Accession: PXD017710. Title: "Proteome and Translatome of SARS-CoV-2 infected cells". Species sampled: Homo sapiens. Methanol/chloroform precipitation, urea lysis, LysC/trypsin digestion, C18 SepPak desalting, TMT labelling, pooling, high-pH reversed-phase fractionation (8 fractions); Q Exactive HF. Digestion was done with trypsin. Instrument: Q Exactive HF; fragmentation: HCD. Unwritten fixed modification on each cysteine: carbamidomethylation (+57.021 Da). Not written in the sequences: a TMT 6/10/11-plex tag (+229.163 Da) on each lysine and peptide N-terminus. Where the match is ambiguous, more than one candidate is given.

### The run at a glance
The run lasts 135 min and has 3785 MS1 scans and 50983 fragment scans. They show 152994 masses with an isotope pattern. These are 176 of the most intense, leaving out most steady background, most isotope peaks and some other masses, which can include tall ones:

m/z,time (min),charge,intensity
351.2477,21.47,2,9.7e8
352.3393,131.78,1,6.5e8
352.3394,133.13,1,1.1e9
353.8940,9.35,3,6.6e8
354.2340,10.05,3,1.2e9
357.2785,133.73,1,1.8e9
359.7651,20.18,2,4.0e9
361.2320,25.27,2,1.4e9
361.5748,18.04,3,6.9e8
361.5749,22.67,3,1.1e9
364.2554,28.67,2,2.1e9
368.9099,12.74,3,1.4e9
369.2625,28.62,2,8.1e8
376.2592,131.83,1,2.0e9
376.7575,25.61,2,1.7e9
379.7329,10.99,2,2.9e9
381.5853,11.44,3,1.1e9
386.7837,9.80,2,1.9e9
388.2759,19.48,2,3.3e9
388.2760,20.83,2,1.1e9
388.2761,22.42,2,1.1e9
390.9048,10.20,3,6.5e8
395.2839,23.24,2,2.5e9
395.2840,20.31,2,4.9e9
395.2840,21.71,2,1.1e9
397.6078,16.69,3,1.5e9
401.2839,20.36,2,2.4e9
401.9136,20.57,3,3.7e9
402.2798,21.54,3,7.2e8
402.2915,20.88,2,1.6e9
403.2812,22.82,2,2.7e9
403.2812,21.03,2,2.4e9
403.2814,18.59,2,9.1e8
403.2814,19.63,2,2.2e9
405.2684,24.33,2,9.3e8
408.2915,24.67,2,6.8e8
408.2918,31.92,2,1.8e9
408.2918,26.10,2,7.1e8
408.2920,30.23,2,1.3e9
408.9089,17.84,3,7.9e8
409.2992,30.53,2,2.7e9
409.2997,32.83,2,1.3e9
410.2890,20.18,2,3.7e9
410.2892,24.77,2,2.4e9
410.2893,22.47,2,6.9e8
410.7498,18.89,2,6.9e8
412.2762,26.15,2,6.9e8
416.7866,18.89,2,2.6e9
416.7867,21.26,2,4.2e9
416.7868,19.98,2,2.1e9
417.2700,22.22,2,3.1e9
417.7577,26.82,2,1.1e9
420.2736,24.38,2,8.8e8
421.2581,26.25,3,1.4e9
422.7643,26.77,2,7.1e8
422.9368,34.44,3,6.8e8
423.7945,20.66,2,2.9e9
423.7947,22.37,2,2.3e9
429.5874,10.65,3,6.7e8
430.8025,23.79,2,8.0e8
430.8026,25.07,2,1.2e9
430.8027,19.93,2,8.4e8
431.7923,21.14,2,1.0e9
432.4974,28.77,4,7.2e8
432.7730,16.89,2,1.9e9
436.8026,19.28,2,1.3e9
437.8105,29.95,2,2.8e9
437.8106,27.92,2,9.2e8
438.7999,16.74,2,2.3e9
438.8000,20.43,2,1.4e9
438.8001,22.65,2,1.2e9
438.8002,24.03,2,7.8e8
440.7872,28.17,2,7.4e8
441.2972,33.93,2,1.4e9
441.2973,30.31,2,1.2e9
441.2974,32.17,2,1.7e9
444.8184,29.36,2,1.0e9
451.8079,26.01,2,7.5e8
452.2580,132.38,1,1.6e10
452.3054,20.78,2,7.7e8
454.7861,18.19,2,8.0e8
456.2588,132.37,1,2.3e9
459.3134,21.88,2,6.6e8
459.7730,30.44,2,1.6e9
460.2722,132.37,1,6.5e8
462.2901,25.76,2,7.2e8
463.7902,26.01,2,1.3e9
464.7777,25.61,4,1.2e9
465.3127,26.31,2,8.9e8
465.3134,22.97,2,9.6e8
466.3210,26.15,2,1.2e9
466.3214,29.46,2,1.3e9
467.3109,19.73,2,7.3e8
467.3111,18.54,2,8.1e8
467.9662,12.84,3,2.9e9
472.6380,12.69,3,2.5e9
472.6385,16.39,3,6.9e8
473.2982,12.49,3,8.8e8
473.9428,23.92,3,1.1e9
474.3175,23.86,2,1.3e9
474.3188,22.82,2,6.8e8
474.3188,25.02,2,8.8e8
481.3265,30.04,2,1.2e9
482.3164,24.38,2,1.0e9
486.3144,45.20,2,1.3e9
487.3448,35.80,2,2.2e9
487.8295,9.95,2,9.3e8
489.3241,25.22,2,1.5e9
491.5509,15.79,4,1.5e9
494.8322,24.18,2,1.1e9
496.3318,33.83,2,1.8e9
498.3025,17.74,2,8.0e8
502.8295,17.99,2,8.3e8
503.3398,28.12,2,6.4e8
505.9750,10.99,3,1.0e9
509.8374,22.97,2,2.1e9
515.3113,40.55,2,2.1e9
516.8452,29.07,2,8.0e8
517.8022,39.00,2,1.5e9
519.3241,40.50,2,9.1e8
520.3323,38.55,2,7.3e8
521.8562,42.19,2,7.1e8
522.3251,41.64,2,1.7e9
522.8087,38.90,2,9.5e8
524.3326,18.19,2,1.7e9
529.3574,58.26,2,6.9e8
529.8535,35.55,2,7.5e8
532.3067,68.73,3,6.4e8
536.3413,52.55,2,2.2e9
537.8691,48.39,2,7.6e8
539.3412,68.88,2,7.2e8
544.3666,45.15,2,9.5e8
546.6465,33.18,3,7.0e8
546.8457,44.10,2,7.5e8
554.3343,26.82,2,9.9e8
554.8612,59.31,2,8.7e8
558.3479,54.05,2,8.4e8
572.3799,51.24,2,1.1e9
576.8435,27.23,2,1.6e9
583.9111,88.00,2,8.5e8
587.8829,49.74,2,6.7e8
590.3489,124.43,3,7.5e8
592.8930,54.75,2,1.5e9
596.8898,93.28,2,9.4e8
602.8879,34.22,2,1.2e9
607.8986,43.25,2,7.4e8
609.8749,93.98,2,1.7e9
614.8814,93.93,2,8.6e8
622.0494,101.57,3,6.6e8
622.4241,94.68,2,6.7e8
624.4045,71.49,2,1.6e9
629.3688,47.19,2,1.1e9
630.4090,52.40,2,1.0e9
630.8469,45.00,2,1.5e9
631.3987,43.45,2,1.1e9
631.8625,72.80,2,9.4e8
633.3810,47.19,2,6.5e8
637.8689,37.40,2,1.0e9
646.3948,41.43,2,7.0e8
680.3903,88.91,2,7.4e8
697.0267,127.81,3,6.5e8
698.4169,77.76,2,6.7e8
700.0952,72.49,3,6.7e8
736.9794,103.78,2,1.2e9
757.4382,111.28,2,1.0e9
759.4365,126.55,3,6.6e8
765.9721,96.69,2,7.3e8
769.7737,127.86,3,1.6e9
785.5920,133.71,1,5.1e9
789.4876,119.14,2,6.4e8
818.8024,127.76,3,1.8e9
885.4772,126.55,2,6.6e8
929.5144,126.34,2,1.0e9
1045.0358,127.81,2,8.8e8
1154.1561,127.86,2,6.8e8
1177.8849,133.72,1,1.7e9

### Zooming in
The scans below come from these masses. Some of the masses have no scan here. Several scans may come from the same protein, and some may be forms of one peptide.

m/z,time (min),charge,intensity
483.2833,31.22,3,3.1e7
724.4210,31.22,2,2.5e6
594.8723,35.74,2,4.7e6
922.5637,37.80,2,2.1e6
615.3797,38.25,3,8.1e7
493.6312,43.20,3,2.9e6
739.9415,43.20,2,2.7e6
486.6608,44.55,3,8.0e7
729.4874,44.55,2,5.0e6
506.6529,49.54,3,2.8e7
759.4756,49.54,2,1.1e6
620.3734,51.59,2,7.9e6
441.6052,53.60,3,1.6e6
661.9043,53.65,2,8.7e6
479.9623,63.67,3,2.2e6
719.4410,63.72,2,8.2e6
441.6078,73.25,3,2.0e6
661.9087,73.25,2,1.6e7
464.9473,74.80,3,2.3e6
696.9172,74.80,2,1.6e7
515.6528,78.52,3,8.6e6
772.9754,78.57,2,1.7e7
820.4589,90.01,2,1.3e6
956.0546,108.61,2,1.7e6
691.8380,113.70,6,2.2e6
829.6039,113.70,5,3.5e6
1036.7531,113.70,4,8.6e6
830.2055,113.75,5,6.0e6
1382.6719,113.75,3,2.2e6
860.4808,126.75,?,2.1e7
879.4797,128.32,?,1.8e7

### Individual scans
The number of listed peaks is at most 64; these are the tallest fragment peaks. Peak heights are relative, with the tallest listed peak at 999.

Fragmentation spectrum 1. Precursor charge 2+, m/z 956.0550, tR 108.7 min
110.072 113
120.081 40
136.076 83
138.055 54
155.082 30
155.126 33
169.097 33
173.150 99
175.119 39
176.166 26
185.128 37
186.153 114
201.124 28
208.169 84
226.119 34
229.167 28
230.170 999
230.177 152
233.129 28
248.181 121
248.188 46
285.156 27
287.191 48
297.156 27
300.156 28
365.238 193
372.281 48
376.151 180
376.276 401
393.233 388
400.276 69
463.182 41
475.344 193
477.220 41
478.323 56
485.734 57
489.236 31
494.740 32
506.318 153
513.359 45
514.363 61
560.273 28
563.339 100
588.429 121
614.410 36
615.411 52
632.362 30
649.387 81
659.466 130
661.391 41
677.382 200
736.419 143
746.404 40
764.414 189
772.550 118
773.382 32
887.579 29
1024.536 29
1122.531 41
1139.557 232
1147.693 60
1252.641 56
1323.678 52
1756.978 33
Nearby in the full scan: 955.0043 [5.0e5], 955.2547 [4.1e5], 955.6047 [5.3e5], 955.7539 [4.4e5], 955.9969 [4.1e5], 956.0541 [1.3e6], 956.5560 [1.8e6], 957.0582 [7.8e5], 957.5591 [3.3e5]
Likeliest peptide: YLGNSPYDIALVK (secure, 99%)
Source protein: Testisin (PRSS21, Q9Y6M0)
Interpreted peaks:
ion	m/z
Y immonium	136.076
internal-IA	185.128
cleaved tag	230.170
internal-LGN	285.156
internal-DIA	300.156
a_1	365.238
internal-PYD	376.151
y_1	376.276
b_1	393.233
internal-SPYD	463.182
y_2	475.344
a_2	478.323
internal-PYDI	489.236
b_2	506.318
internal-PYDIA	560.273
b_3	563.339
y_3	588.429
a_4	649.387
y_4	659.466
b_4	677.382
a_5	736.419
b_5-H2O	746.404
b_5	764.414
y_5	772.550
y_6	887.579
b_7	1024.536
b_8-NH3	1122.531
b_8	1139.557
y_8	1147.693
b_9	1252.641
b_10	1323.678

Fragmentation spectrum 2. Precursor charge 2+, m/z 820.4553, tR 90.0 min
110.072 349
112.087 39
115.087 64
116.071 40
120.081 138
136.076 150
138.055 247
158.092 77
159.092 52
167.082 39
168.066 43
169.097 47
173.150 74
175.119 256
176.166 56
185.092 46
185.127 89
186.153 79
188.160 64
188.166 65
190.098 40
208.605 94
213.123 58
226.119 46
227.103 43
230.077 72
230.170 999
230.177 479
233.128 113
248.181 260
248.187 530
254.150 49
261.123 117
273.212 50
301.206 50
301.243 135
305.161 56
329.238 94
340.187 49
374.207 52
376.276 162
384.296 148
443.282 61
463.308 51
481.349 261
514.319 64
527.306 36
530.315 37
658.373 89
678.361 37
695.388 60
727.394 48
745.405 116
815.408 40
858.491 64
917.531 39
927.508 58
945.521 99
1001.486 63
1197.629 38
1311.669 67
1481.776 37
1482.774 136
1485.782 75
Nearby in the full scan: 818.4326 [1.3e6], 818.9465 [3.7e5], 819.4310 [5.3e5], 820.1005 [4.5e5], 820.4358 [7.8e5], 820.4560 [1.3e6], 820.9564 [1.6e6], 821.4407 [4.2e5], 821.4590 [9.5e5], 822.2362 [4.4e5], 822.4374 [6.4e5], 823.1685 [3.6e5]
Likeliest peptide: VNSQSLSPYLFR (secure, 99%)
Source protein: Secreted phosphoprotein 24 (SPP2, Q13103)
Interpreted peaks:
ion	m/z
R-NH3 immonium	112.087
F immonium	120.081
Y immonium	136.076
y_1-NH3	158.092
y_1	175.119
cleaved tag	230.170
a_1	301.243
y_2-NH3	305.161
b_1	329.238
internal-PYL	374.207
b_2	443.282
b_3	530.315
b_4	658.373
y_5-NH3	678.361
y_5	695.388
b_5-H2O	727.394
b_5	745.405
b_6	858.491
a_7	917.531
b_7-H2O	927.508
b_7	945.521
y_10	1197.629
y_11	1311.669

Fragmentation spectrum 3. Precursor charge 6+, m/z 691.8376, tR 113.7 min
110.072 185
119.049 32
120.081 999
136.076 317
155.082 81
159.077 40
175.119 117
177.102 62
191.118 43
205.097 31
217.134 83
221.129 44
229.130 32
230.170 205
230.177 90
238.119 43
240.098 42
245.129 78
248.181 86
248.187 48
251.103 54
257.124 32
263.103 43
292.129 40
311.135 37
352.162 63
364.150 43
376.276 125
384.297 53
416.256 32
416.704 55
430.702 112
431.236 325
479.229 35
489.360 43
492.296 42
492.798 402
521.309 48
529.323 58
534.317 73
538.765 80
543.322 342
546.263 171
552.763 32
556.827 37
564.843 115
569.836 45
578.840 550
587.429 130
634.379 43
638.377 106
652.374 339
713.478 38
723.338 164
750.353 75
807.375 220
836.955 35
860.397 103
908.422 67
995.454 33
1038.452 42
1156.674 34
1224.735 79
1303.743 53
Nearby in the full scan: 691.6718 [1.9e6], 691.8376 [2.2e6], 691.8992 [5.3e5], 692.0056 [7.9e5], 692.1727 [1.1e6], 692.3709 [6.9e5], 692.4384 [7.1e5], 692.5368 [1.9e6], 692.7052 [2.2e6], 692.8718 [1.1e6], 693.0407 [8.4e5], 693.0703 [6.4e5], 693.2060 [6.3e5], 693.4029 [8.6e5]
Likeliest peptide: KPGAGDTAFPGTGGFSATFDYQQAFGNSTGGFDGQAR via the M+2 peak (favoured, 75%); KPGAGDTAFPGTGGFSATFDYQQAFGN[Deamidated]STGGFDGQAR via the M+1 peak (outside chance, 10%); something unlisted (outside chance, 15%)
Source protein: RNA-binding protein 14 (RBM14, Q96PK6)
Interpreted peaks for the first candidate:
ion	m/z
F immonium	120.081
Y immonium	136.076
internal-PG	155.082
internal-GT	159.077
y_1	175.119
internal-GF-CO	177.102
internal-GF	205.097
internal-FP-CO	217.134
y_2-NH3	229.130
cleaved tag	230.170
internal-FP	245.129
internal-QQ	257.124
internal-FD	263.103
internal-YQ	292.129
internal-TFD	364.150
y_4	431.236
b_6^2	492.798
b_7-H2O^2	534.317
b_7^2	543.322
y_5	546.263
b_8-H2O^2	569.836
b_8^2	578.840
b_1	587.429
b_9^2	652.374
y_7	750.353
y_8	807.375
b_14^2	836.955
y_9	908.422
y_10	995.454
b_8	1156.674
b_9	1303.743

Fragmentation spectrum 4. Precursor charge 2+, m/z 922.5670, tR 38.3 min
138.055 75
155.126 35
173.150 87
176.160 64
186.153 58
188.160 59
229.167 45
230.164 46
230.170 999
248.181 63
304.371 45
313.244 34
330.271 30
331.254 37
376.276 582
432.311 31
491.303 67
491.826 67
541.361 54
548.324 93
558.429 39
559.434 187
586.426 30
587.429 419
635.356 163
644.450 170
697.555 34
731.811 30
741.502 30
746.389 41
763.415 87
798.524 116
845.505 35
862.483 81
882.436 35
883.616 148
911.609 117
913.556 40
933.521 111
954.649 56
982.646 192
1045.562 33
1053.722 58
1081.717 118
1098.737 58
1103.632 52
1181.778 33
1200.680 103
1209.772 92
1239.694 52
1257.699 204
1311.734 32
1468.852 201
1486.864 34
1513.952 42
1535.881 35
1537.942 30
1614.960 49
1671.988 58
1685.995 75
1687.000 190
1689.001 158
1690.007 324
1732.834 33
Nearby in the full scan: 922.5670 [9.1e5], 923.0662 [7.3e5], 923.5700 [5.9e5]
Likeliest peptide: KGPGLAVQSGDK (secure, 99%)
Source protein: RNA-binding protein 14 (RBM14, Q96PK6)
Interpreted peaks:
ion	m/z
cleaved tag	230.170
y_1	376.276
y_2	491.303
b_6^2	491.826
b_7^2	541.361
y_3	548.324
a_1	559.434
b_1	587.429
y_4	635.356
b_2	644.450
b_3	741.502
y_5-NH3	746.389
y_5	763.415
b_4	798.524
y_6	862.483
a_5	883.616
b_5	911.609
prec-H2O^2	913.556
y_7	933.521
a_6	954.649
b_6	982.646
a_7	1053.722
b_7	1081.717
y_9	1103.632
a_8	1181.778
y_10	1200.680
b_8	1209.772
y_11-H2O	1239.694
y_11	1257.699
b_11	1468.852

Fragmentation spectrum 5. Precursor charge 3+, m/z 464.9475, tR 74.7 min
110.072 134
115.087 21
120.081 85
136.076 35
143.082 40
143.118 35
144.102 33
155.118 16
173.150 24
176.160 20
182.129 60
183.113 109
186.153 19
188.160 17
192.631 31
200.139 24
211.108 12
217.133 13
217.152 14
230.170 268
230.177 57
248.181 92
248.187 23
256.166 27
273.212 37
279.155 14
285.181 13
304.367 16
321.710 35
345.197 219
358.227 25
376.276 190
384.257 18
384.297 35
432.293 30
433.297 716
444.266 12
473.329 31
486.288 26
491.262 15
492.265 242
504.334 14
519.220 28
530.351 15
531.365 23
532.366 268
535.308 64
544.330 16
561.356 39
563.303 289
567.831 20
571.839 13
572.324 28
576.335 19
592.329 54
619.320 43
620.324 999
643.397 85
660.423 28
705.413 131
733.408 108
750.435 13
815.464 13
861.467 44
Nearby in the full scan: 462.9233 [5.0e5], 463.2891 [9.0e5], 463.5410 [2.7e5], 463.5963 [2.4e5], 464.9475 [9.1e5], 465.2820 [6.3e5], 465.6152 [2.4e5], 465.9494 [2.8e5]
Likeliest peptide: DFAGIQVGK (secure, 99%)
Source protein: Specifically androgen-regulated gene protein (SARG, Q9BW04)
Interpreted peaks:
ion	m/z
F immonium	120.081
y_2^2	217.152
cleaved tag	230.170
b_1	345.197
y_1	376.276
y_2	433.297
b_2	492.265
y_3	532.366
a_3	535.308
b_3	563.303
a_4	592.329
b_4	620.324
y_4-NH3	643.397
y_4	660.423
a_5	705.413
b_5	733.408
b_6	861.467

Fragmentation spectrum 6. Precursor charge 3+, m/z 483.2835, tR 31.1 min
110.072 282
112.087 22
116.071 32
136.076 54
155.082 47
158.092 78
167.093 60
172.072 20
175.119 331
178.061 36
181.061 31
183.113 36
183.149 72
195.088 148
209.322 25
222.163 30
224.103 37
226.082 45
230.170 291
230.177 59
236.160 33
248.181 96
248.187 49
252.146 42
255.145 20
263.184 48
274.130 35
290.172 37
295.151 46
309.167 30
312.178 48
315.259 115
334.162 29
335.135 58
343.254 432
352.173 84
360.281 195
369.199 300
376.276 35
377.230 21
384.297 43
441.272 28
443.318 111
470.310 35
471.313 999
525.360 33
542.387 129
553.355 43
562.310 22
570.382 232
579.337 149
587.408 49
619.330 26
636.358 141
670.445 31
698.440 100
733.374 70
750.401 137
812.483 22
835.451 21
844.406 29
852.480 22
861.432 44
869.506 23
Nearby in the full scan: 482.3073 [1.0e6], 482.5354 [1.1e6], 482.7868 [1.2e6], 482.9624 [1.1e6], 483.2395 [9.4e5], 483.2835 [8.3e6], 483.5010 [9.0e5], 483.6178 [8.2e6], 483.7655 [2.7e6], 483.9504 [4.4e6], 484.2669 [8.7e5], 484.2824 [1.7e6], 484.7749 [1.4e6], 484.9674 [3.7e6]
Likeliest peptide: LQVQNGPIGHR (secure, 99%)
Source protein: Synaptojanin-2-binding protein (SYNJ2BP, P57105)
Interpreted peaks:
ion	m/z
H immonium	110.072
R-NH3 immonium	112.087
internal-GP	155.082
y_1-NH3	158.092
internal-GH-CO	167.093
internal-NG	172.072
y_1	175.119
internal-GH	195.088
cleaved tag	230.170
y_5^2	290.172
y_2-NH3	295.151
y_2	312.178
a_1	315.259
b_1	343.254
y_3-NH3	352.173
y_3	369.199
a_2	443.318
b_2	471.313
a_3	542.387
b_3-NH3	553.355
y_5-NH3	562.310
b_3	570.382
y_5	579.337
y_6-NH3	619.330
y_6	636.358
a_4	670.445
b_4	698.440
y_7-NH3	733.374
y_7	750.401
b_5	812.483
b_6-NH3	852.480
y_8-NH3	861.432
b_6	869.506

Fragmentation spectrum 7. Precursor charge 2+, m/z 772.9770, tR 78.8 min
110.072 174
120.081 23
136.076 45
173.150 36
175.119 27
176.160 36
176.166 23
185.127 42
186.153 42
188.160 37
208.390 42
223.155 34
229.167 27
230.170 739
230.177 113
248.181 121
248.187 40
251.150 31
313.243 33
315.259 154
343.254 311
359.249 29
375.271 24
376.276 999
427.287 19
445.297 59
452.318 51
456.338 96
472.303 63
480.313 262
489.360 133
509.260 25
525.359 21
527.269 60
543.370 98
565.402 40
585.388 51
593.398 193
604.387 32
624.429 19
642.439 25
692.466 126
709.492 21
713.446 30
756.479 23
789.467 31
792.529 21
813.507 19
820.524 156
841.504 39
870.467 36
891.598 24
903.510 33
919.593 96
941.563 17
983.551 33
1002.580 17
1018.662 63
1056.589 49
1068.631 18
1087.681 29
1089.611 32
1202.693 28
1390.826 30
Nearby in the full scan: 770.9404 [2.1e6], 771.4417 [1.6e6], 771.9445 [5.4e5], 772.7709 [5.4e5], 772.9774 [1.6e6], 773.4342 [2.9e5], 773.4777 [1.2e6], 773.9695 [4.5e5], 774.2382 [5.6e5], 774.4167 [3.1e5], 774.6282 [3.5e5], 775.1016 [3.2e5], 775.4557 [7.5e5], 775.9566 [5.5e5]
Likeliest peptide: ILSVNGQDLK (secure, 99%)
Source protein: Synaptojanin-2-binding protein (SYNJ2BP, P57105)
Interpreted peaks:
ion	m/z
cleaved tag	230.170
a_1	315.259
b_1	343.254
y_1-NH3	359.249
y_1	376.276
b_2	456.338
y_2	489.360
b_3-H2O	525.359
b_3	543.370
y_3	604.387
b_4-H2O	624.429
b_4	642.439
b_5	756.479
y_5	789.467
b_6	813.507
y_6	903.510
b_7	941.563
y_7	1002.580
b_8	1056.589
y_8	1089.611
y_9	1202.693

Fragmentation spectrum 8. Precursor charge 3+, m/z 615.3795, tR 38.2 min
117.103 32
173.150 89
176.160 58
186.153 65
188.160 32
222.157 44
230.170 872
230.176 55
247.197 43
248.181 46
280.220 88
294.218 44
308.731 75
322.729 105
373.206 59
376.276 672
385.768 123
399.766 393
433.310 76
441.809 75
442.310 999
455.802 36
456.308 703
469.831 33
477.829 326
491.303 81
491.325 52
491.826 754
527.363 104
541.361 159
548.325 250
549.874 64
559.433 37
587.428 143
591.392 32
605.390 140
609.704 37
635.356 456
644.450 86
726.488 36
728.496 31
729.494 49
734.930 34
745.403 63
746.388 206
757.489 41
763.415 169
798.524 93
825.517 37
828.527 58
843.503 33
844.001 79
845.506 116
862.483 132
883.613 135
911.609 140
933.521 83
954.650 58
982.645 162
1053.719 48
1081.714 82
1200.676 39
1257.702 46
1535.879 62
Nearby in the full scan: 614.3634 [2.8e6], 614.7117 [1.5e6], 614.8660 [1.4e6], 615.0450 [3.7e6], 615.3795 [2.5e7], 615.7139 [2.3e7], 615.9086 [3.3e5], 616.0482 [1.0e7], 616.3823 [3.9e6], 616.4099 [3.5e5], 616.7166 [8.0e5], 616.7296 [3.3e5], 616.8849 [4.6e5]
The same neutral mass as scan 4, in a different charge state and at about the same time. Shared peaks include scan 4's y_2, y_3, y_4, y_5, y_6, y_7, y_10 and y_11.
Likeliest peptide: KGPGLAVQSGDK (secure, 99%)
Source protein: RNA-binding protein 14 (RBM14, Q96PK6)
Interpreted peaks:
ion	m/z
cleaved tag	230.170
b_1^2	294.218
b_2^2	322.729
y_5-H2O^2	373.206
y_1	376.276
b_4^2	399.766
b_5^2	456.308
y_2	491.303
b_6^2	491.826
b_7^2	541.361
y_3	548.325
a_1	559.433
b_1	587.428
b_8^2	605.390
prec-NH3^3	609.704
y_4	635.356
b_2	644.450
b_11^2	734.930
y_5-H2O	745.403
y_5-NH3	746.388
y_5	763.415
b_4	798.524
y_6	862.483
a_5	883.613
b_5	911.609
y_7	933.521
a_6	954.650
b_6	982.645
a_7	1053.719
b_7	1081.714
y_10	1200.676
y_11	1257.702

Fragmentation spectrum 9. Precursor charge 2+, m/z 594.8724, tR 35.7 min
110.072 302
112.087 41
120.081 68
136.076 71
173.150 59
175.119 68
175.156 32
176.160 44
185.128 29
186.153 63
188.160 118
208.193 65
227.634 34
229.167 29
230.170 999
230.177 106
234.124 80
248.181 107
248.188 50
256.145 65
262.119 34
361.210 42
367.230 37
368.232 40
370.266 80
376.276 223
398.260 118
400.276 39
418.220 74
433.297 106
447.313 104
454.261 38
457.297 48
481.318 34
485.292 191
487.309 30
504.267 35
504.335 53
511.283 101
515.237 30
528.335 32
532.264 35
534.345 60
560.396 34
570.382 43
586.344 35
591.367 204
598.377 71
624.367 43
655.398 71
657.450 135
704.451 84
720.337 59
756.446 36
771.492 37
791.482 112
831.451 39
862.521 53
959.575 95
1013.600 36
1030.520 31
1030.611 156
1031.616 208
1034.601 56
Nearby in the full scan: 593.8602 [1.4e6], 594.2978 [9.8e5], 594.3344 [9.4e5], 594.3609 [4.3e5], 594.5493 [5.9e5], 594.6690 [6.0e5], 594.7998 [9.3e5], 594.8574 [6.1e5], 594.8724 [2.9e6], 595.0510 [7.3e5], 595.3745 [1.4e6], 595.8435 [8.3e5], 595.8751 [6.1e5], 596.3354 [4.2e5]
Likeliest peptide: PASLGTGK (secure, 99%)
Source protein: Specifically androgen-regulated gene protein (SARG, Q9BW04)
Interpreted peaks:
ion	m/z
cleaved tag	230.170
a_2	370.266
y_1	376.276
b_2	398.260
y_2	433.297
a_3	457.297
b_3	485.292
y_3	534.345
a_4	570.382
y_4	591.367
b_4	598.377
b_5	655.398
y_5	704.451
b_6	756.446
y_6	791.482
y_7	862.521

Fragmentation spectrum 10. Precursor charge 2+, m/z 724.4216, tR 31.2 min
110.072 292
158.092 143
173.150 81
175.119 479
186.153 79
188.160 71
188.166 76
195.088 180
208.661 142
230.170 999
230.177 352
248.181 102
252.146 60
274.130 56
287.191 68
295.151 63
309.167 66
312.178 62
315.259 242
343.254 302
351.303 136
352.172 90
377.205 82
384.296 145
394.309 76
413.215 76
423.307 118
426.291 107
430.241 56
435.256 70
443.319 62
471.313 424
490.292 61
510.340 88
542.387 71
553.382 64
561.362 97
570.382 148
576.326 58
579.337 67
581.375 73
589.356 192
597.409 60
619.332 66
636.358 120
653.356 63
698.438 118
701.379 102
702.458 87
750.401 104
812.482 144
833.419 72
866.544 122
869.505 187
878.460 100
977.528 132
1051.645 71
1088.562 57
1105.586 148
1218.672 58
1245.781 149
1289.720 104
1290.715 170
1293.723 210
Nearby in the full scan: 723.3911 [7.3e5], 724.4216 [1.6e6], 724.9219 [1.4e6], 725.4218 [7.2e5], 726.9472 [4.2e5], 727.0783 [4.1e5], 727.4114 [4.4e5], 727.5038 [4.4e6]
The same neutral mass as scan 6, at another charge and at about the same time. Shared peaks include scan 6's b_4, b_5, b_6, y_1, y_2, y_5, y_6 and y_7.
Likeliest peptide: LQVQNGPIGHR (secure, 99%)
Source protein: Synaptojanin-2-binding protein (SYNJ2BP, P57105)
Interpreted peaks:
ion	m/z
H immonium	110.072
y_1-NH3	158.092
y_1	175.119
internal-GH	195.088
cleaved tag	230.170
y_2-NH3	295.151
y_2	312.178
a_1	315.259
b_1	343.254
y_3-NH3	352.172
a_2	443.319
b_2	471.313
a_3	542.387
b_3	570.382
y_5	579.337
y_6-NH3	619.332
y_6	636.358
b_4	698.438
y_7	750.401
b_5	812.482
b_6	869.505
y_8	878.460
y_9	977.528
y_10-NH3	1088.562
y_10	1105.586

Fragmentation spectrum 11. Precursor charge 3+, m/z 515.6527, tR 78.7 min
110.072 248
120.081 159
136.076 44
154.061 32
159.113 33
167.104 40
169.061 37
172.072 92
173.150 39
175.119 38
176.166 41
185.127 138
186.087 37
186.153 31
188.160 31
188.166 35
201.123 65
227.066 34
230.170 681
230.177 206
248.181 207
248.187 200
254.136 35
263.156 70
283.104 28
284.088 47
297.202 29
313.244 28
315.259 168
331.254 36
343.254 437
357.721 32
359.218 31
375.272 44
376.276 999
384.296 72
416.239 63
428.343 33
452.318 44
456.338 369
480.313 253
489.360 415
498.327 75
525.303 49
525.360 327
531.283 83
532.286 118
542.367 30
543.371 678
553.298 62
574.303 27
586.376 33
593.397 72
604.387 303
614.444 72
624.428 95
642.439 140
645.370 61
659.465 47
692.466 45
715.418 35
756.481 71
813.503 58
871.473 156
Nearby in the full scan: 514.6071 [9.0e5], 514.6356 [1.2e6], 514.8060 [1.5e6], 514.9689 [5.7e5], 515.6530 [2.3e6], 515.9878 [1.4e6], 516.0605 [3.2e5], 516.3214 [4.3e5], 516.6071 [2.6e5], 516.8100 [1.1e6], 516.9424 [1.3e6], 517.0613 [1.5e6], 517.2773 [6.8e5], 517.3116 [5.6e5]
The same neutral mass as scan 7, in a different charge state and at about the same time. Recurring here: scan 7's b_2, b_3, b_4, b_5, b_6, y_1, y_2 and y_3.
Likeliest peptide: ILSVNGQDLK (secure, 99%)
Source protein: Synaptojanin-2-binding protein (SYNJ2BP, P57105)
Interpreted peaks:
ion	m/z
internal-NG	172.072
internal-GQ	186.087
internal-LS	201.123
cleaved tag	230.170
a_1	315.259
b_1	343.254
y_4-H2O^2	357.721
y_1	376.276
a_2	428.343
b_2	456.338
y_2	489.360
b_3-H2O	525.360
b_3	543.371
y_3-H2O	586.376
y_3	604.387
a_4	614.444
b_4-H2O	624.428
b_4	642.439
y_4-NH3	715.418
b_5	756.481
b_6	813.503

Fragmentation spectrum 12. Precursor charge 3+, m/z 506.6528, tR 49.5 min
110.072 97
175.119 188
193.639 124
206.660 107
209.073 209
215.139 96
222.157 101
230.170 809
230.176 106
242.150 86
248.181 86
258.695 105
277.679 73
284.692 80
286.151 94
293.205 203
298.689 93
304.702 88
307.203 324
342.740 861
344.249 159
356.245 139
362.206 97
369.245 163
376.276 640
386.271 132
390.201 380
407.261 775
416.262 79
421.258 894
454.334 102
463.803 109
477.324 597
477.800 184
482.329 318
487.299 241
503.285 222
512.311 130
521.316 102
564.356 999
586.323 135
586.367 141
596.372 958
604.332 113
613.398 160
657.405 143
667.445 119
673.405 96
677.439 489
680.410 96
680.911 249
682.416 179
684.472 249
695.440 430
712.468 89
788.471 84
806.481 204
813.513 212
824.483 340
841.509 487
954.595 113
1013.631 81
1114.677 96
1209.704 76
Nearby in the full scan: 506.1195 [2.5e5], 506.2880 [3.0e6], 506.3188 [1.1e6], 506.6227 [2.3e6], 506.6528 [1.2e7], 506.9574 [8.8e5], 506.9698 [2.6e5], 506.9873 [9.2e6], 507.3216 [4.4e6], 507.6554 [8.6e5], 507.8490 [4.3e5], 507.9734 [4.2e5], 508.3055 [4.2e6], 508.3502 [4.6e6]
Likeliest peptide: RINVELSTK (secure, 99%)
Source protein: RNA-binding protein 14 (RBM14, Q96PK6)
Interpreted peaks:
ion	m/z
b_1^2	193.639
cleaved tag	230.170
b_3-NH3^2	298.689
b_3^2	307.203
y_1	376.276
b_1	386.271
b_5^2	421.258
y_2	477.324
b_6^2	477.800
b_2-NH3	482.329
b_7-H2O^2	512.311
b_7^2	521.316
y_3	564.356
b_3-NH3	596.372
b_3	613.398
y_4	677.439
a_4	684.472
b_4-NH3	695.440
b_4	712.468
y_5-H2O	788.471
y_5	806.481
a_5	813.513
b_5-NH3	824.483
b_5	841.509
b_6	954.595
y_8-H2O	1114.677

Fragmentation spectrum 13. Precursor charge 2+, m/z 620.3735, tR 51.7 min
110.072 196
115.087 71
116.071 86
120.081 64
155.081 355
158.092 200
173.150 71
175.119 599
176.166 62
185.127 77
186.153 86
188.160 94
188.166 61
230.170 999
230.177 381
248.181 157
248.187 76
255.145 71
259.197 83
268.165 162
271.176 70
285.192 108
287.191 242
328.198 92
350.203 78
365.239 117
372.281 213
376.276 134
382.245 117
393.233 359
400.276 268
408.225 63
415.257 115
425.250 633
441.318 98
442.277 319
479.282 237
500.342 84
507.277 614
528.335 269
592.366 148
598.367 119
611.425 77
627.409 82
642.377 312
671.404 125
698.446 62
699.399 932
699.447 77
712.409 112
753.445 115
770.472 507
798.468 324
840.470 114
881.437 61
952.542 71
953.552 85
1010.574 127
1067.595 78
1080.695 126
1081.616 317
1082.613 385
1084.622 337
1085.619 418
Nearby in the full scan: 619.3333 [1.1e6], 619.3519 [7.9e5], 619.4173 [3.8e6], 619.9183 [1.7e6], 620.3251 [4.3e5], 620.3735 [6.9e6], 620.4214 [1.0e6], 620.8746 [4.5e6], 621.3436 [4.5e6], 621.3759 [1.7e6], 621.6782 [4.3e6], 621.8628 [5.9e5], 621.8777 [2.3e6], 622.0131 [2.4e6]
Likeliest peptide: GLQNGVPGLR (secure, 99%)
Source protein: L-2-hydroxyglutarate dehydrogenase, mitochondrial (L2HGDH, Q9H9P8)
Interpreted peaks:
ion	m/z
y_1-NH3	158.092
y_1	175.119
cleaved tag	230.170
a_1	259.197
internal-PGL	268.165
y_5^2	271.176
b_1	287.191
y_3-NH3	328.198
a_2	372.281
b_2	400.276
y_4-NH3	425.250
y_4	442.277
a_3	500.342
b_3	528.335
y_6	598.367
b_4	642.377
a_5	671.404
b_5	699.399
y_7	712.409
a_6	770.472
b_6	798.468
y_8	840.470
b_8	952.542
y_9	953.552

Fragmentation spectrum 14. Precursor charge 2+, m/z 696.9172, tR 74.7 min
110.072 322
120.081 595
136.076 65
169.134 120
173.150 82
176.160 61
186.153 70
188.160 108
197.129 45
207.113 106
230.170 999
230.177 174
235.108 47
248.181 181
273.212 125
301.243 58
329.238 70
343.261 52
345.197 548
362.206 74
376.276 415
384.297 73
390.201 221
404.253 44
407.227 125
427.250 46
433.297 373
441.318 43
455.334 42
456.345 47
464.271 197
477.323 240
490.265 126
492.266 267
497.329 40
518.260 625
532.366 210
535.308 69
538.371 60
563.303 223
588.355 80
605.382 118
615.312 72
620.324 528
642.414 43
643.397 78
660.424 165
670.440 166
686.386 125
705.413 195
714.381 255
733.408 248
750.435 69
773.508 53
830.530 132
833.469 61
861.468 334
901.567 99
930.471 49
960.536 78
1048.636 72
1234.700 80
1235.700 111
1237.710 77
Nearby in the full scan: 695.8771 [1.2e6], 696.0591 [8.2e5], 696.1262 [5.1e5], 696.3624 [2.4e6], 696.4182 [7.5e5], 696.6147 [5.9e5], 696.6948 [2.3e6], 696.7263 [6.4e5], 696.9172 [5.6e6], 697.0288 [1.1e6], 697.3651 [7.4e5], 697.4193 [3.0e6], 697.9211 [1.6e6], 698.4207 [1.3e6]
Same neutral mass as scan 5, in a different charge state and at about the same time. The peaks in common include scan 5's b_3, b_4, b_5, b_6, y_1, y_2, y_3 and y_4.
Likeliest peptide: DFAGIQVGK (secure, 99%)
Source protein: Specifically androgen-regulated gene protein (SARG, Q9BW04)
Interpreted peaks:
ion	m/z
F immonium	120.081
cleaved tag	230.170
b_1	345.197
y_1	376.276
y_2	433.297
a_2	464.271
b_2	492.266
y_3	532.366
a_3	535.308
b_3	563.303
b_4	620.324
y_4-H2O	642.414
y_4-NH3	643.397
y_4	660.424
a_5	705.413
b_5	733.408
y_5	773.508
y_6	830.530
a_6	833.469
b_6	861.468
y_7	901.567
b_7	960.536
y_8	1048.636

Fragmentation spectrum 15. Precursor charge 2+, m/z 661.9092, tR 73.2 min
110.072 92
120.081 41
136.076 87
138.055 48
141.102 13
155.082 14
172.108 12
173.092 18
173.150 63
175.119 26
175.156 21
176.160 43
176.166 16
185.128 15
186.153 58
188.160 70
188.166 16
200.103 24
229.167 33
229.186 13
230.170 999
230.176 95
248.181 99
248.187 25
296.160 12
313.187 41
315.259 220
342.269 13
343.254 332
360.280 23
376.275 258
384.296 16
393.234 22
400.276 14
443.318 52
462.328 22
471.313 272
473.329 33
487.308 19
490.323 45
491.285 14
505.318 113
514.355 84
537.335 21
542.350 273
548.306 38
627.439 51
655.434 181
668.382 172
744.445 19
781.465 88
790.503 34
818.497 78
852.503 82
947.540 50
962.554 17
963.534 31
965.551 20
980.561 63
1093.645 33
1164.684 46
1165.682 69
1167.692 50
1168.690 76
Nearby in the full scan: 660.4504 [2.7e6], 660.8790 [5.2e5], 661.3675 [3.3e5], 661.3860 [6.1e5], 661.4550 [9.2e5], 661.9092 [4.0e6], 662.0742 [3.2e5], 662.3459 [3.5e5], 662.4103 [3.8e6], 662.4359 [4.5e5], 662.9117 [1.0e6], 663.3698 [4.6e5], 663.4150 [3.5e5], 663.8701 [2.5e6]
Likeliest peptide: LQALYEK (secure, 99%)
Source protein: L-2-hydroxyglutarate dehydrogenase, mitochondrial (L2HGDH, Q9H9P8)
Interpreted peaks:
ion	m/z
Y immonium	136.076
internal-QA-CO	172.108
internal-AL	185.128
internal-QA	200.103
cleaved tag	230.170
internal-QAL	313.187
a_1	315.259
b_1	343.254
y_1	376.275
a_2	443.318
b_2	471.313
y_2-H2O	487.308
y_2	505.318
a_3	514.355
b_3	542.350
a_4	627.439
b_4	655.434
y_3	668.382
y_4	781.465
a_5	790.503
b_5	818.497
y_5	852.503
b_6	947.540
y_6-H2O	962.554
y_6-NH3	963.534
y_6	980.561

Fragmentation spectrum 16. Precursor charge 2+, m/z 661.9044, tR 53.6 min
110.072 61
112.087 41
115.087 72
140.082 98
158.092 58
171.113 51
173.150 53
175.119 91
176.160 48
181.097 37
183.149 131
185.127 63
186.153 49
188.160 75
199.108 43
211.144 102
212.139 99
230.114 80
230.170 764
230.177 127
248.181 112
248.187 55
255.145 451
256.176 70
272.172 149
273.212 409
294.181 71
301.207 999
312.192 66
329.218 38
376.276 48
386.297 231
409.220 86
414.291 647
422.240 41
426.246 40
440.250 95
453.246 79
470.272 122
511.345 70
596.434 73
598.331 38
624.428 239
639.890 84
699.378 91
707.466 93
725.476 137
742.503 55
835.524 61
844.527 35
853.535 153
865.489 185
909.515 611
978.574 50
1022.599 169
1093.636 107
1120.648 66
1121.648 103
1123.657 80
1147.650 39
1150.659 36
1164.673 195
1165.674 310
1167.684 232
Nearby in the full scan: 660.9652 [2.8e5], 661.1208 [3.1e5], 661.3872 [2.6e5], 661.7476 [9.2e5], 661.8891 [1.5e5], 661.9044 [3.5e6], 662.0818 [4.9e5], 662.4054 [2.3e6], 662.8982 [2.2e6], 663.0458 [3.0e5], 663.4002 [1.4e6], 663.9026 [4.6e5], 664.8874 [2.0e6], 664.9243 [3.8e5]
Likeliest peptide: ALPITQPTPR (secure, 99%)
Source protein: Specifically androgen-regulated gene protein (SARG, Q9BW04)
Interpreted peaks:
ion	m/z
R-NH3 immonium	112.087
y_1-NH3	158.092
internal-PT-CO	171.113
y_1	175.119
internal-PT-H2O	181.097
internal-LP-CO	183.149
internal-PT	199.108
internal-LP	211.144
internal-TQ	230.114
cleaved tag	230.170
y_2-NH3	255.145
y_2	272.172
a_1	273.212
internal-PIT-H2O	294.181
b_1	301.207
internal-PIT	312.192
a_2	386.297
b_2	414.291
internal-PITQ	440.250
y_4-NH3	453.246
y_4	470.272
b_3	511.345
a_4	596.434
y_5	598.331
b_4	624.428
y_6	699.378
b_5-H2O	707.466
b_5	725.476
b_6-H2O	835.524
b_6	853.535
y_8	909.515
y_9	1022.599

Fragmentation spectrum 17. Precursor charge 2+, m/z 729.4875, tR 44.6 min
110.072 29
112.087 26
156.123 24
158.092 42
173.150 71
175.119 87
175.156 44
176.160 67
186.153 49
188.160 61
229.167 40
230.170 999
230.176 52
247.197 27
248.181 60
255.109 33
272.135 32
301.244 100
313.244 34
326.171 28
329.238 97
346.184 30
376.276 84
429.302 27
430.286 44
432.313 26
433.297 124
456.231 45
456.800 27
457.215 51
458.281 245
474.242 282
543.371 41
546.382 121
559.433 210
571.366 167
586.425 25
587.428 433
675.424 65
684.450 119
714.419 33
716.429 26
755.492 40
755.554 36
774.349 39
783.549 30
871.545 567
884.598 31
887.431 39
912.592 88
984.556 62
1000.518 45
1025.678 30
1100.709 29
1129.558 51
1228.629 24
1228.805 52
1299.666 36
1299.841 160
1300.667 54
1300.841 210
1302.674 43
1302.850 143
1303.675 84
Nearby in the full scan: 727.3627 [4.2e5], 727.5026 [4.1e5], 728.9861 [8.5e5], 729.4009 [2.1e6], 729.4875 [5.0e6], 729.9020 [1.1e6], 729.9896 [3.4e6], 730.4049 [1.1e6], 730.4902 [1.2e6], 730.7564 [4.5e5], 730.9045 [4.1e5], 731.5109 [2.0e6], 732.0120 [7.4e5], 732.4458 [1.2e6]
Likeliest peptide: KPVELGK (secure, 99%)
Source protein: Galactose mutarotase (GALM, Q96C23)
Interpreted peaks:
ion	m/z
cleaved tag	230.170
internal-PVE	326.171
y_1	376.276
y_2	433.297
b_4^2	456.800
y_3	546.382
a_1	559.433
b_1	587.428
y_4	675.424
a_3	755.554
b_3	783.549
y_6	871.545
a_4	884.598
b_4	912.592
b_5	1025.678
Looks chimeric with: VEIIANDQGNR/2 at m/z 729.40, with y_1 175.119, y_3 346.184, b_2 458.281, y_4 474.242, b_3 571.366, b_4 684.450, b_5 755.492, y_7 774.349, y_8 887.431, b_7 984.556, y_9 1000.518, y_10 1129.558

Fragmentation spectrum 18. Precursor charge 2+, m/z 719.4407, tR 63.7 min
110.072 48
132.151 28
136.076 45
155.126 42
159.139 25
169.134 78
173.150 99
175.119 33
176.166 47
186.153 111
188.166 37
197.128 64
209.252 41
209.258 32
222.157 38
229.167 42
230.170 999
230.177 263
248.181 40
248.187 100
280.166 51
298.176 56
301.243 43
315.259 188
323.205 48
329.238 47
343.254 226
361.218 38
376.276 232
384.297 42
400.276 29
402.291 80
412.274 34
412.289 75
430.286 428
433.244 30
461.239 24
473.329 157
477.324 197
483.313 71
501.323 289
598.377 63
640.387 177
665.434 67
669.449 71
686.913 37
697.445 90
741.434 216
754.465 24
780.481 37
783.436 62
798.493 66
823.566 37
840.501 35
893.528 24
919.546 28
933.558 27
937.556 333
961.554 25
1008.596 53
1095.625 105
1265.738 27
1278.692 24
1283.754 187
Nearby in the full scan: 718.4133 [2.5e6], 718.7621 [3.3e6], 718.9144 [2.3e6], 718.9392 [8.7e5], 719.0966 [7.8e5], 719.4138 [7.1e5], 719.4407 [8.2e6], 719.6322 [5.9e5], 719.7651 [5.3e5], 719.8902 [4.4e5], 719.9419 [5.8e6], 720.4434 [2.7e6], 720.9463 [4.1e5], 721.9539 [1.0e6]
Likeliest peptide: LSAPVTYTK (secure, 99%)
Source protein: Testisin (PRSS21, Q9Y6M0)
Interpreted peaks:
ion	m/z
Y immonium	136.076
internal-PV-CO	169.134
internal-PV	197.128
cleaved tag	230.170
internal-PVT-H2O	280.166
internal-PVT	298.176
a_1	315.259
b_1	343.254
y_1	376.276
a_2	402.291
b_2-H2O	412.274
b_2	430.286
internal-PVTY	461.239
a_3	473.329
y_2	477.324
b_3-H2O	483.313
b_3	501.323
b_4	598.377
y_3	640.387
a_5	669.449
b_5	697.445
y_4	741.434
b_6-H2O	780.481
b_6	798.493
y_5	840.501
y_6-H2O	919.546
a_7	933.558
y_6	937.556
b_7	961.554
y_7	1008.596
y_8	1095.625

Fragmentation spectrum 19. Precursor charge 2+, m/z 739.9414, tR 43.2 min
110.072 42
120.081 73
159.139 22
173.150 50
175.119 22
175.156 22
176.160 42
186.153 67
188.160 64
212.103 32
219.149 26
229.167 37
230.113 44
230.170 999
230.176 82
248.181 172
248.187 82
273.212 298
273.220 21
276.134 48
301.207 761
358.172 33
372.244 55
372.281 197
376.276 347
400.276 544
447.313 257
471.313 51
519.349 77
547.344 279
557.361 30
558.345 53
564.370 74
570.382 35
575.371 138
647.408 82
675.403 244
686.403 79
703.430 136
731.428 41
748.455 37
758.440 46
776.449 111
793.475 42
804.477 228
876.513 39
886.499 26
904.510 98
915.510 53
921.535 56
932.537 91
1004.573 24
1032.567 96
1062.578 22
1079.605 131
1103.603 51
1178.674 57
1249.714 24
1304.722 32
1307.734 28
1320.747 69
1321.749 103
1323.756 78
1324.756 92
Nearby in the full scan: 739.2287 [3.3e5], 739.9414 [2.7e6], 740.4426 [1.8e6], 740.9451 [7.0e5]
Likeliest peptide: AVFQTQQAK (secure, 99%)
Source protein: Mitochondrial import receptor subunit TOM40B (TOMM40L, Q969M1)
Interpreted peaks:
ion	m/z
F immonium	120.081
internal-QT-H2O	212.103
internal-QT	230.113
cleaved tag	230.170
a_1	273.212
internal-FQ	276.134
b_1	301.207
internal-QTQ	358.172
a_2	372.281
y_1	376.276
b_2	400.276
y_2	447.313
a_3	519.349
b_3	547.344
y_3-H2O	557.361
y_3-NH3	558.345
y_3	575.371
a_4	647.408
b_4	675.403
y_4-NH3	686.403
y_4	703.430
prec-NH3^2	731.428
a_5	748.455
b_5-H2O	758.440
b_5	776.449
y_5	804.477
a_6	876.513
b_6-H2O	886.499
b_6	904.510
y_6-NH3	915.510
y_6	932.537
a_7	1004.573
b_7	1032.567
y_7-NH3	1062.578
y_7	1079.605
b_8	1103.603
y_8	1178.674

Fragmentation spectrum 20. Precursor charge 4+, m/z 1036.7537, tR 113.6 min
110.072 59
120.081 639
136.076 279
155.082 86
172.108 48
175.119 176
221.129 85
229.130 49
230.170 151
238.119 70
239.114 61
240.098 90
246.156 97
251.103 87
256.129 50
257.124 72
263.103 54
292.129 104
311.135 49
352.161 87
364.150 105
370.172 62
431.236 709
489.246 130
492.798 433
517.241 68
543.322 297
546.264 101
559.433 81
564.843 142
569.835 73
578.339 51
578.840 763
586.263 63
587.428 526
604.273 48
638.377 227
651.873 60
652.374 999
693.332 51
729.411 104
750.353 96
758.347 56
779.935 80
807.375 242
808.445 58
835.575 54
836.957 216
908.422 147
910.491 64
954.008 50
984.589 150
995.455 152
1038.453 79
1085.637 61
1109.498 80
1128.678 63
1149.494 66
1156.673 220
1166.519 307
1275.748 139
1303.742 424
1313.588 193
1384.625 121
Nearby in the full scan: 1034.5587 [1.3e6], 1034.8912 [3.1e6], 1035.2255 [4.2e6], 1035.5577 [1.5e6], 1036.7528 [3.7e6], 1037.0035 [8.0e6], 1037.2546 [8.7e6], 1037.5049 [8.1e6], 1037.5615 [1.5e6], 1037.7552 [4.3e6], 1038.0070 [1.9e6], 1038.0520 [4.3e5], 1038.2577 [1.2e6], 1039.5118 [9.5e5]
Likeliest peptide: KPGAGDTAFPGTGGFSATFDYQQAFGNSTGGFDGQAR (secure, 99%)
Source protein: RNA-binding protein 14 (RBM14, Q96PK6)
Interpreted peaks:
ion	m/z
F immonium	120.081
Y immonium	136.076
internal-PG	155.082
y_1	175.119
y_2-NH3	229.130
cleaved tag	230.170
internal-PGT-H2O	238.119
y_2	246.156
internal-PGT	256.129
internal-QQ	257.124
internal-FD	263.103
internal-YQ	292.129
internal-TFD	364.150
internal-PGTGG	370.172
y_4	431.236
b_6^2	492.798
internal-PGTGGF	517.241
b_7^2	543.322
y_5	546.264
a_1	559.433
b_8-H2O^2	569.835
b_8^2	578.840
b_1	587.428
b_9^2	652.374
y_6	693.332
b_11^2	729.411
y_7	750.353
b_12^2	779.935
y_8	807.375
b_13^2	808.445
b_14^2	836.957
y_9	908.422
b_15^2	910.491
b_16^2	954.008
b_6	984.589
y_10	995.455
b_7	1085.637
y_11	1109.498
a_8	1128.678
y_12-NH3	1149.494
b_8	1156.673
y_12	1166.519
a_9	1275.748
b_9	1303.742
y_13	1313.588
y_14	1384.625

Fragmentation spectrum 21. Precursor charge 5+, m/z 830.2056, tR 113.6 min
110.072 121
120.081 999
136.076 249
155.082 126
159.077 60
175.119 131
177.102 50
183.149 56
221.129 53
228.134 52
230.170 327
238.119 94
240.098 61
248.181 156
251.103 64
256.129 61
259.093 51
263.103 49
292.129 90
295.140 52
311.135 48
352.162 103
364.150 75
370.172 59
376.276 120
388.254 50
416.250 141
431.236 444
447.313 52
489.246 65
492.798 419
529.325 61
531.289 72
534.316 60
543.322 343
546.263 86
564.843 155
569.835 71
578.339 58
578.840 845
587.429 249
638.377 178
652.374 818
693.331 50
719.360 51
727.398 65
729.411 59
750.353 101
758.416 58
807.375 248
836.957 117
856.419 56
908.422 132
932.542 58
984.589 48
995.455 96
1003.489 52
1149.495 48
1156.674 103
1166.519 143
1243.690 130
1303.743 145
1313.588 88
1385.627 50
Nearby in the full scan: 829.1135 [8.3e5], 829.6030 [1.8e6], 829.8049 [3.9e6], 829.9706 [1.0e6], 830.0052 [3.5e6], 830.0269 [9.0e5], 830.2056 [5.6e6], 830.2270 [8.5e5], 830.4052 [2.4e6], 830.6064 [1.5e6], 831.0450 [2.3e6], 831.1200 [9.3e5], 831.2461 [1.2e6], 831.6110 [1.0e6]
Likeliest peptide: KPGAGDTAFPGTGGFSATFDYQQAFGNSTGGFDGQAR via the M+3 peak (probable, 90%)
Source protein: RNA-binding protein 14 (RBM14, Q96PK6)
Interpreted peaks:
ion	m/z
F immonium	120.081
Y immonium	136.076
internal-PG	155.082
internal-GT	159.077
y_1	175.119
cleaved tag	230.170
internal-PGT-H2O	238.119
internal-PGT	256.129
internal-FD	263.103
internal-YQ	292.129
internal-TFD	364.150
internal-PGTGG	370.172
y_4	431.236
b_6^2	492.798
b_7-H2O^2	534.316
b_7^2	543.322
y_5	546.263
b_8-H2O^2	569.835
b_8^2	578.840
b_1	587.429
b_9^2	652.374
y_6	693.331
b_11^2	729.411
y_7	750.353
y_8	807.375
b_14^2	836.957
y_9	908.422
b_6	984.589
y_10	995.455
y_12-NH3	1149.495
b_8	1156.674
y_12	1166.519
b_9	1303.743
y_13	1313.588

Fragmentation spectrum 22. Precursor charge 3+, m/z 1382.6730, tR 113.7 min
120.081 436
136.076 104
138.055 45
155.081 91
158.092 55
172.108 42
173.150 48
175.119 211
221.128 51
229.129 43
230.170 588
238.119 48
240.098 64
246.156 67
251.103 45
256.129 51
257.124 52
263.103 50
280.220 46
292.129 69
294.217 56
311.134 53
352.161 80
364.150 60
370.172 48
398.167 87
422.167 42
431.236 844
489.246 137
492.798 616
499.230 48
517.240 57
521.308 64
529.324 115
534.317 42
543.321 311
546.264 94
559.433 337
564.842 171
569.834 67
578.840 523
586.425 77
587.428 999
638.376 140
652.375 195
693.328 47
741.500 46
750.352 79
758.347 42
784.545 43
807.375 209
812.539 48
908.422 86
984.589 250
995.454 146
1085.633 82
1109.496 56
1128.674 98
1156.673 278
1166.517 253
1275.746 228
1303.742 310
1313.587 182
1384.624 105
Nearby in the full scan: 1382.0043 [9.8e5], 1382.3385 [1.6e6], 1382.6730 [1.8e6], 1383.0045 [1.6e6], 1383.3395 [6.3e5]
Likeliest peptide: KPGAGDTAFPGTGGFSATFDYQQAFGNSTGGFDGQAR via the M+2 peak (secure, 98%)
Source protein: RNA-binding protein 14 (RBM14, Q96PK6)
Interpreted peaks:
ion	m/z
F immonium	120.081
Y immonium	136.076
internal-PG	155.081
y_1-NH3	158.092
y_1	175.119
y_2-NH3	229.129
cleaved tag	230.170
internal-PGT-H2O	238.119
y_2	246.156
internal-PGT	256.129
internal-QQ	257.124
internal-FD	263.103
internal-YQ	292.129
b_1^2	294.217
internal-TFD	364.150
internal-PGTGG	370.172
internal-PGAGD	398.167
y_4	431.236
b_6^2	492.798
internal-PGTGGF	517.240
b_7-H2O^2	534.317
b_7^2	543.321
y_5	546.264
a_1	559.433
b_8-H2O^2	569.834
b_8^2	578.840
b_1	587.428
b_9^2	652.375
y_6	693.328
b_3	741.500
y_7	750.352
a_4	784.545
y_8	807.375
b_4	812.539
y_9	908.422
b_6	984.589
y_10	995.454
b_7	1085.633
y_11	1109.496
a_8	1128.674
b_8	1156.673
y_12	1166.517
a_9	1275.746
b_9	1303.742
y_13	1313.587
y_14	1384.624

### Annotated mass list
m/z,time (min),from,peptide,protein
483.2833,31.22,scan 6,LQVQNGPIGHR,SYNJ2BP
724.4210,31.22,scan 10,LQVQNGPIGHR,SYNJ2BP
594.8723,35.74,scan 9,PASLGTGK,SARG
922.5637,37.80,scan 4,KGPGLAVQSGDK,RBM14
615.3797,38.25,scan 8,KGPGLAVQSGDK,RBM14
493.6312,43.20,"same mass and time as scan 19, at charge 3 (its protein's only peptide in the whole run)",AVFQTQQAK,TOMM40L (rests on one peptide)
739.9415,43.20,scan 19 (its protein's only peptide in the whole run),AVFQTQQAK,TOMM40L (rests on one peptide)
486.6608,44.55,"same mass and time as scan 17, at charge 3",KPVELGK,GALM
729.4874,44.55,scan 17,KPVELGK,GALM
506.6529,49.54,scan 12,RINVELSTK,RBM14
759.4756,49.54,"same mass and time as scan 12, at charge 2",RINVELSTK,RBM14
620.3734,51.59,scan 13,GLQNGVPGLR,L2HGDH
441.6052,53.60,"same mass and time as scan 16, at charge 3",ALPITQPTPR,SARG
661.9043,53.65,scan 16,ALPITQPTPR,SARG
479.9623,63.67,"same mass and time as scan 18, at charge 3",LSAPVTYTK,PRSS21
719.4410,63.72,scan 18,LSAPVTYTK,PRSS21
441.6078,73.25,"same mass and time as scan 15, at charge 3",LQALYEK,L2HGDH
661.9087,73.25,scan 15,LQALYEK,L2HGDH
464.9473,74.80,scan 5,DFAGIQVGK,SARG
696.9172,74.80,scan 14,DFAGIQVGK,SARG
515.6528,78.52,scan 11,ILSVNGQDLK,SYNJ2BP
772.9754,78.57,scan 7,ILSVNGQDLK,SYNJ2BP
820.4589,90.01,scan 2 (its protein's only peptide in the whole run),VNSQSLSPYLFR,SPP2 (rests on one peptide)
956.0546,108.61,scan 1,YLGNSPYDIALVK,PRSS21
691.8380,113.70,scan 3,KPGAGDTAFPGTGGFSATFDYQQAFGNSTGGFDGQAR via the M+2 peak (uncertain),RBM14
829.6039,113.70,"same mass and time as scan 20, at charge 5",KPGAGDTAFPGTGGFSATFDYQQAFGNSTGGFDGQAR,RBM14
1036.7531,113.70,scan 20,KPGAGDTAFPGTGGFSATFDYQQAFGNSTGGFDGQAR,RBM14
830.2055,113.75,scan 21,KPGAGDTAFPGTGGFSATFDYQQAFGNSTGGFDGQAR via the M+3 peak,RBM14
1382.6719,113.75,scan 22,KPGAGDTAFPGTGGFSATFDYQQAFGNSTGGFDGQAR via the M+2 peak,RBM14
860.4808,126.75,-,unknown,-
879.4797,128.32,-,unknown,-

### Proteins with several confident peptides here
- Scans 1 and 18: 2 peptides of Testisin (PRSS21, Q9Y6M0). These scans cover residues 130-151 of its 314 residues.
- Scans 3, 4, 8, 12, 20, 21 and 22: 3 peptides of RNA-binding protein 14 (RBM14, Q96PK6). These scans cover residues 141-149, 153-164 and 167-203 of its 669 residues.
- Scans 5, 9, 14 and 16: 3 peptides of Specifically androgen-regulated gene protein (SARG, Q9BW04). These scans cover residues 85-94 and 530-546 of its 601 residues.
- Scans 6, 7, 10 and 11: 2 peptides of Synaptojanin-2-binding protein (SYNJ2BP, P57105). These scans cover residues 65-74 and 100-110 of its 145 residues.
- Scans 13 and 15: 2 peptides of L-2-hydroxyglutarate dehydrogenase, mitochondrial (L2HGDH, Q9H9P8). These scans cover residues 149-165 of its 463 residues.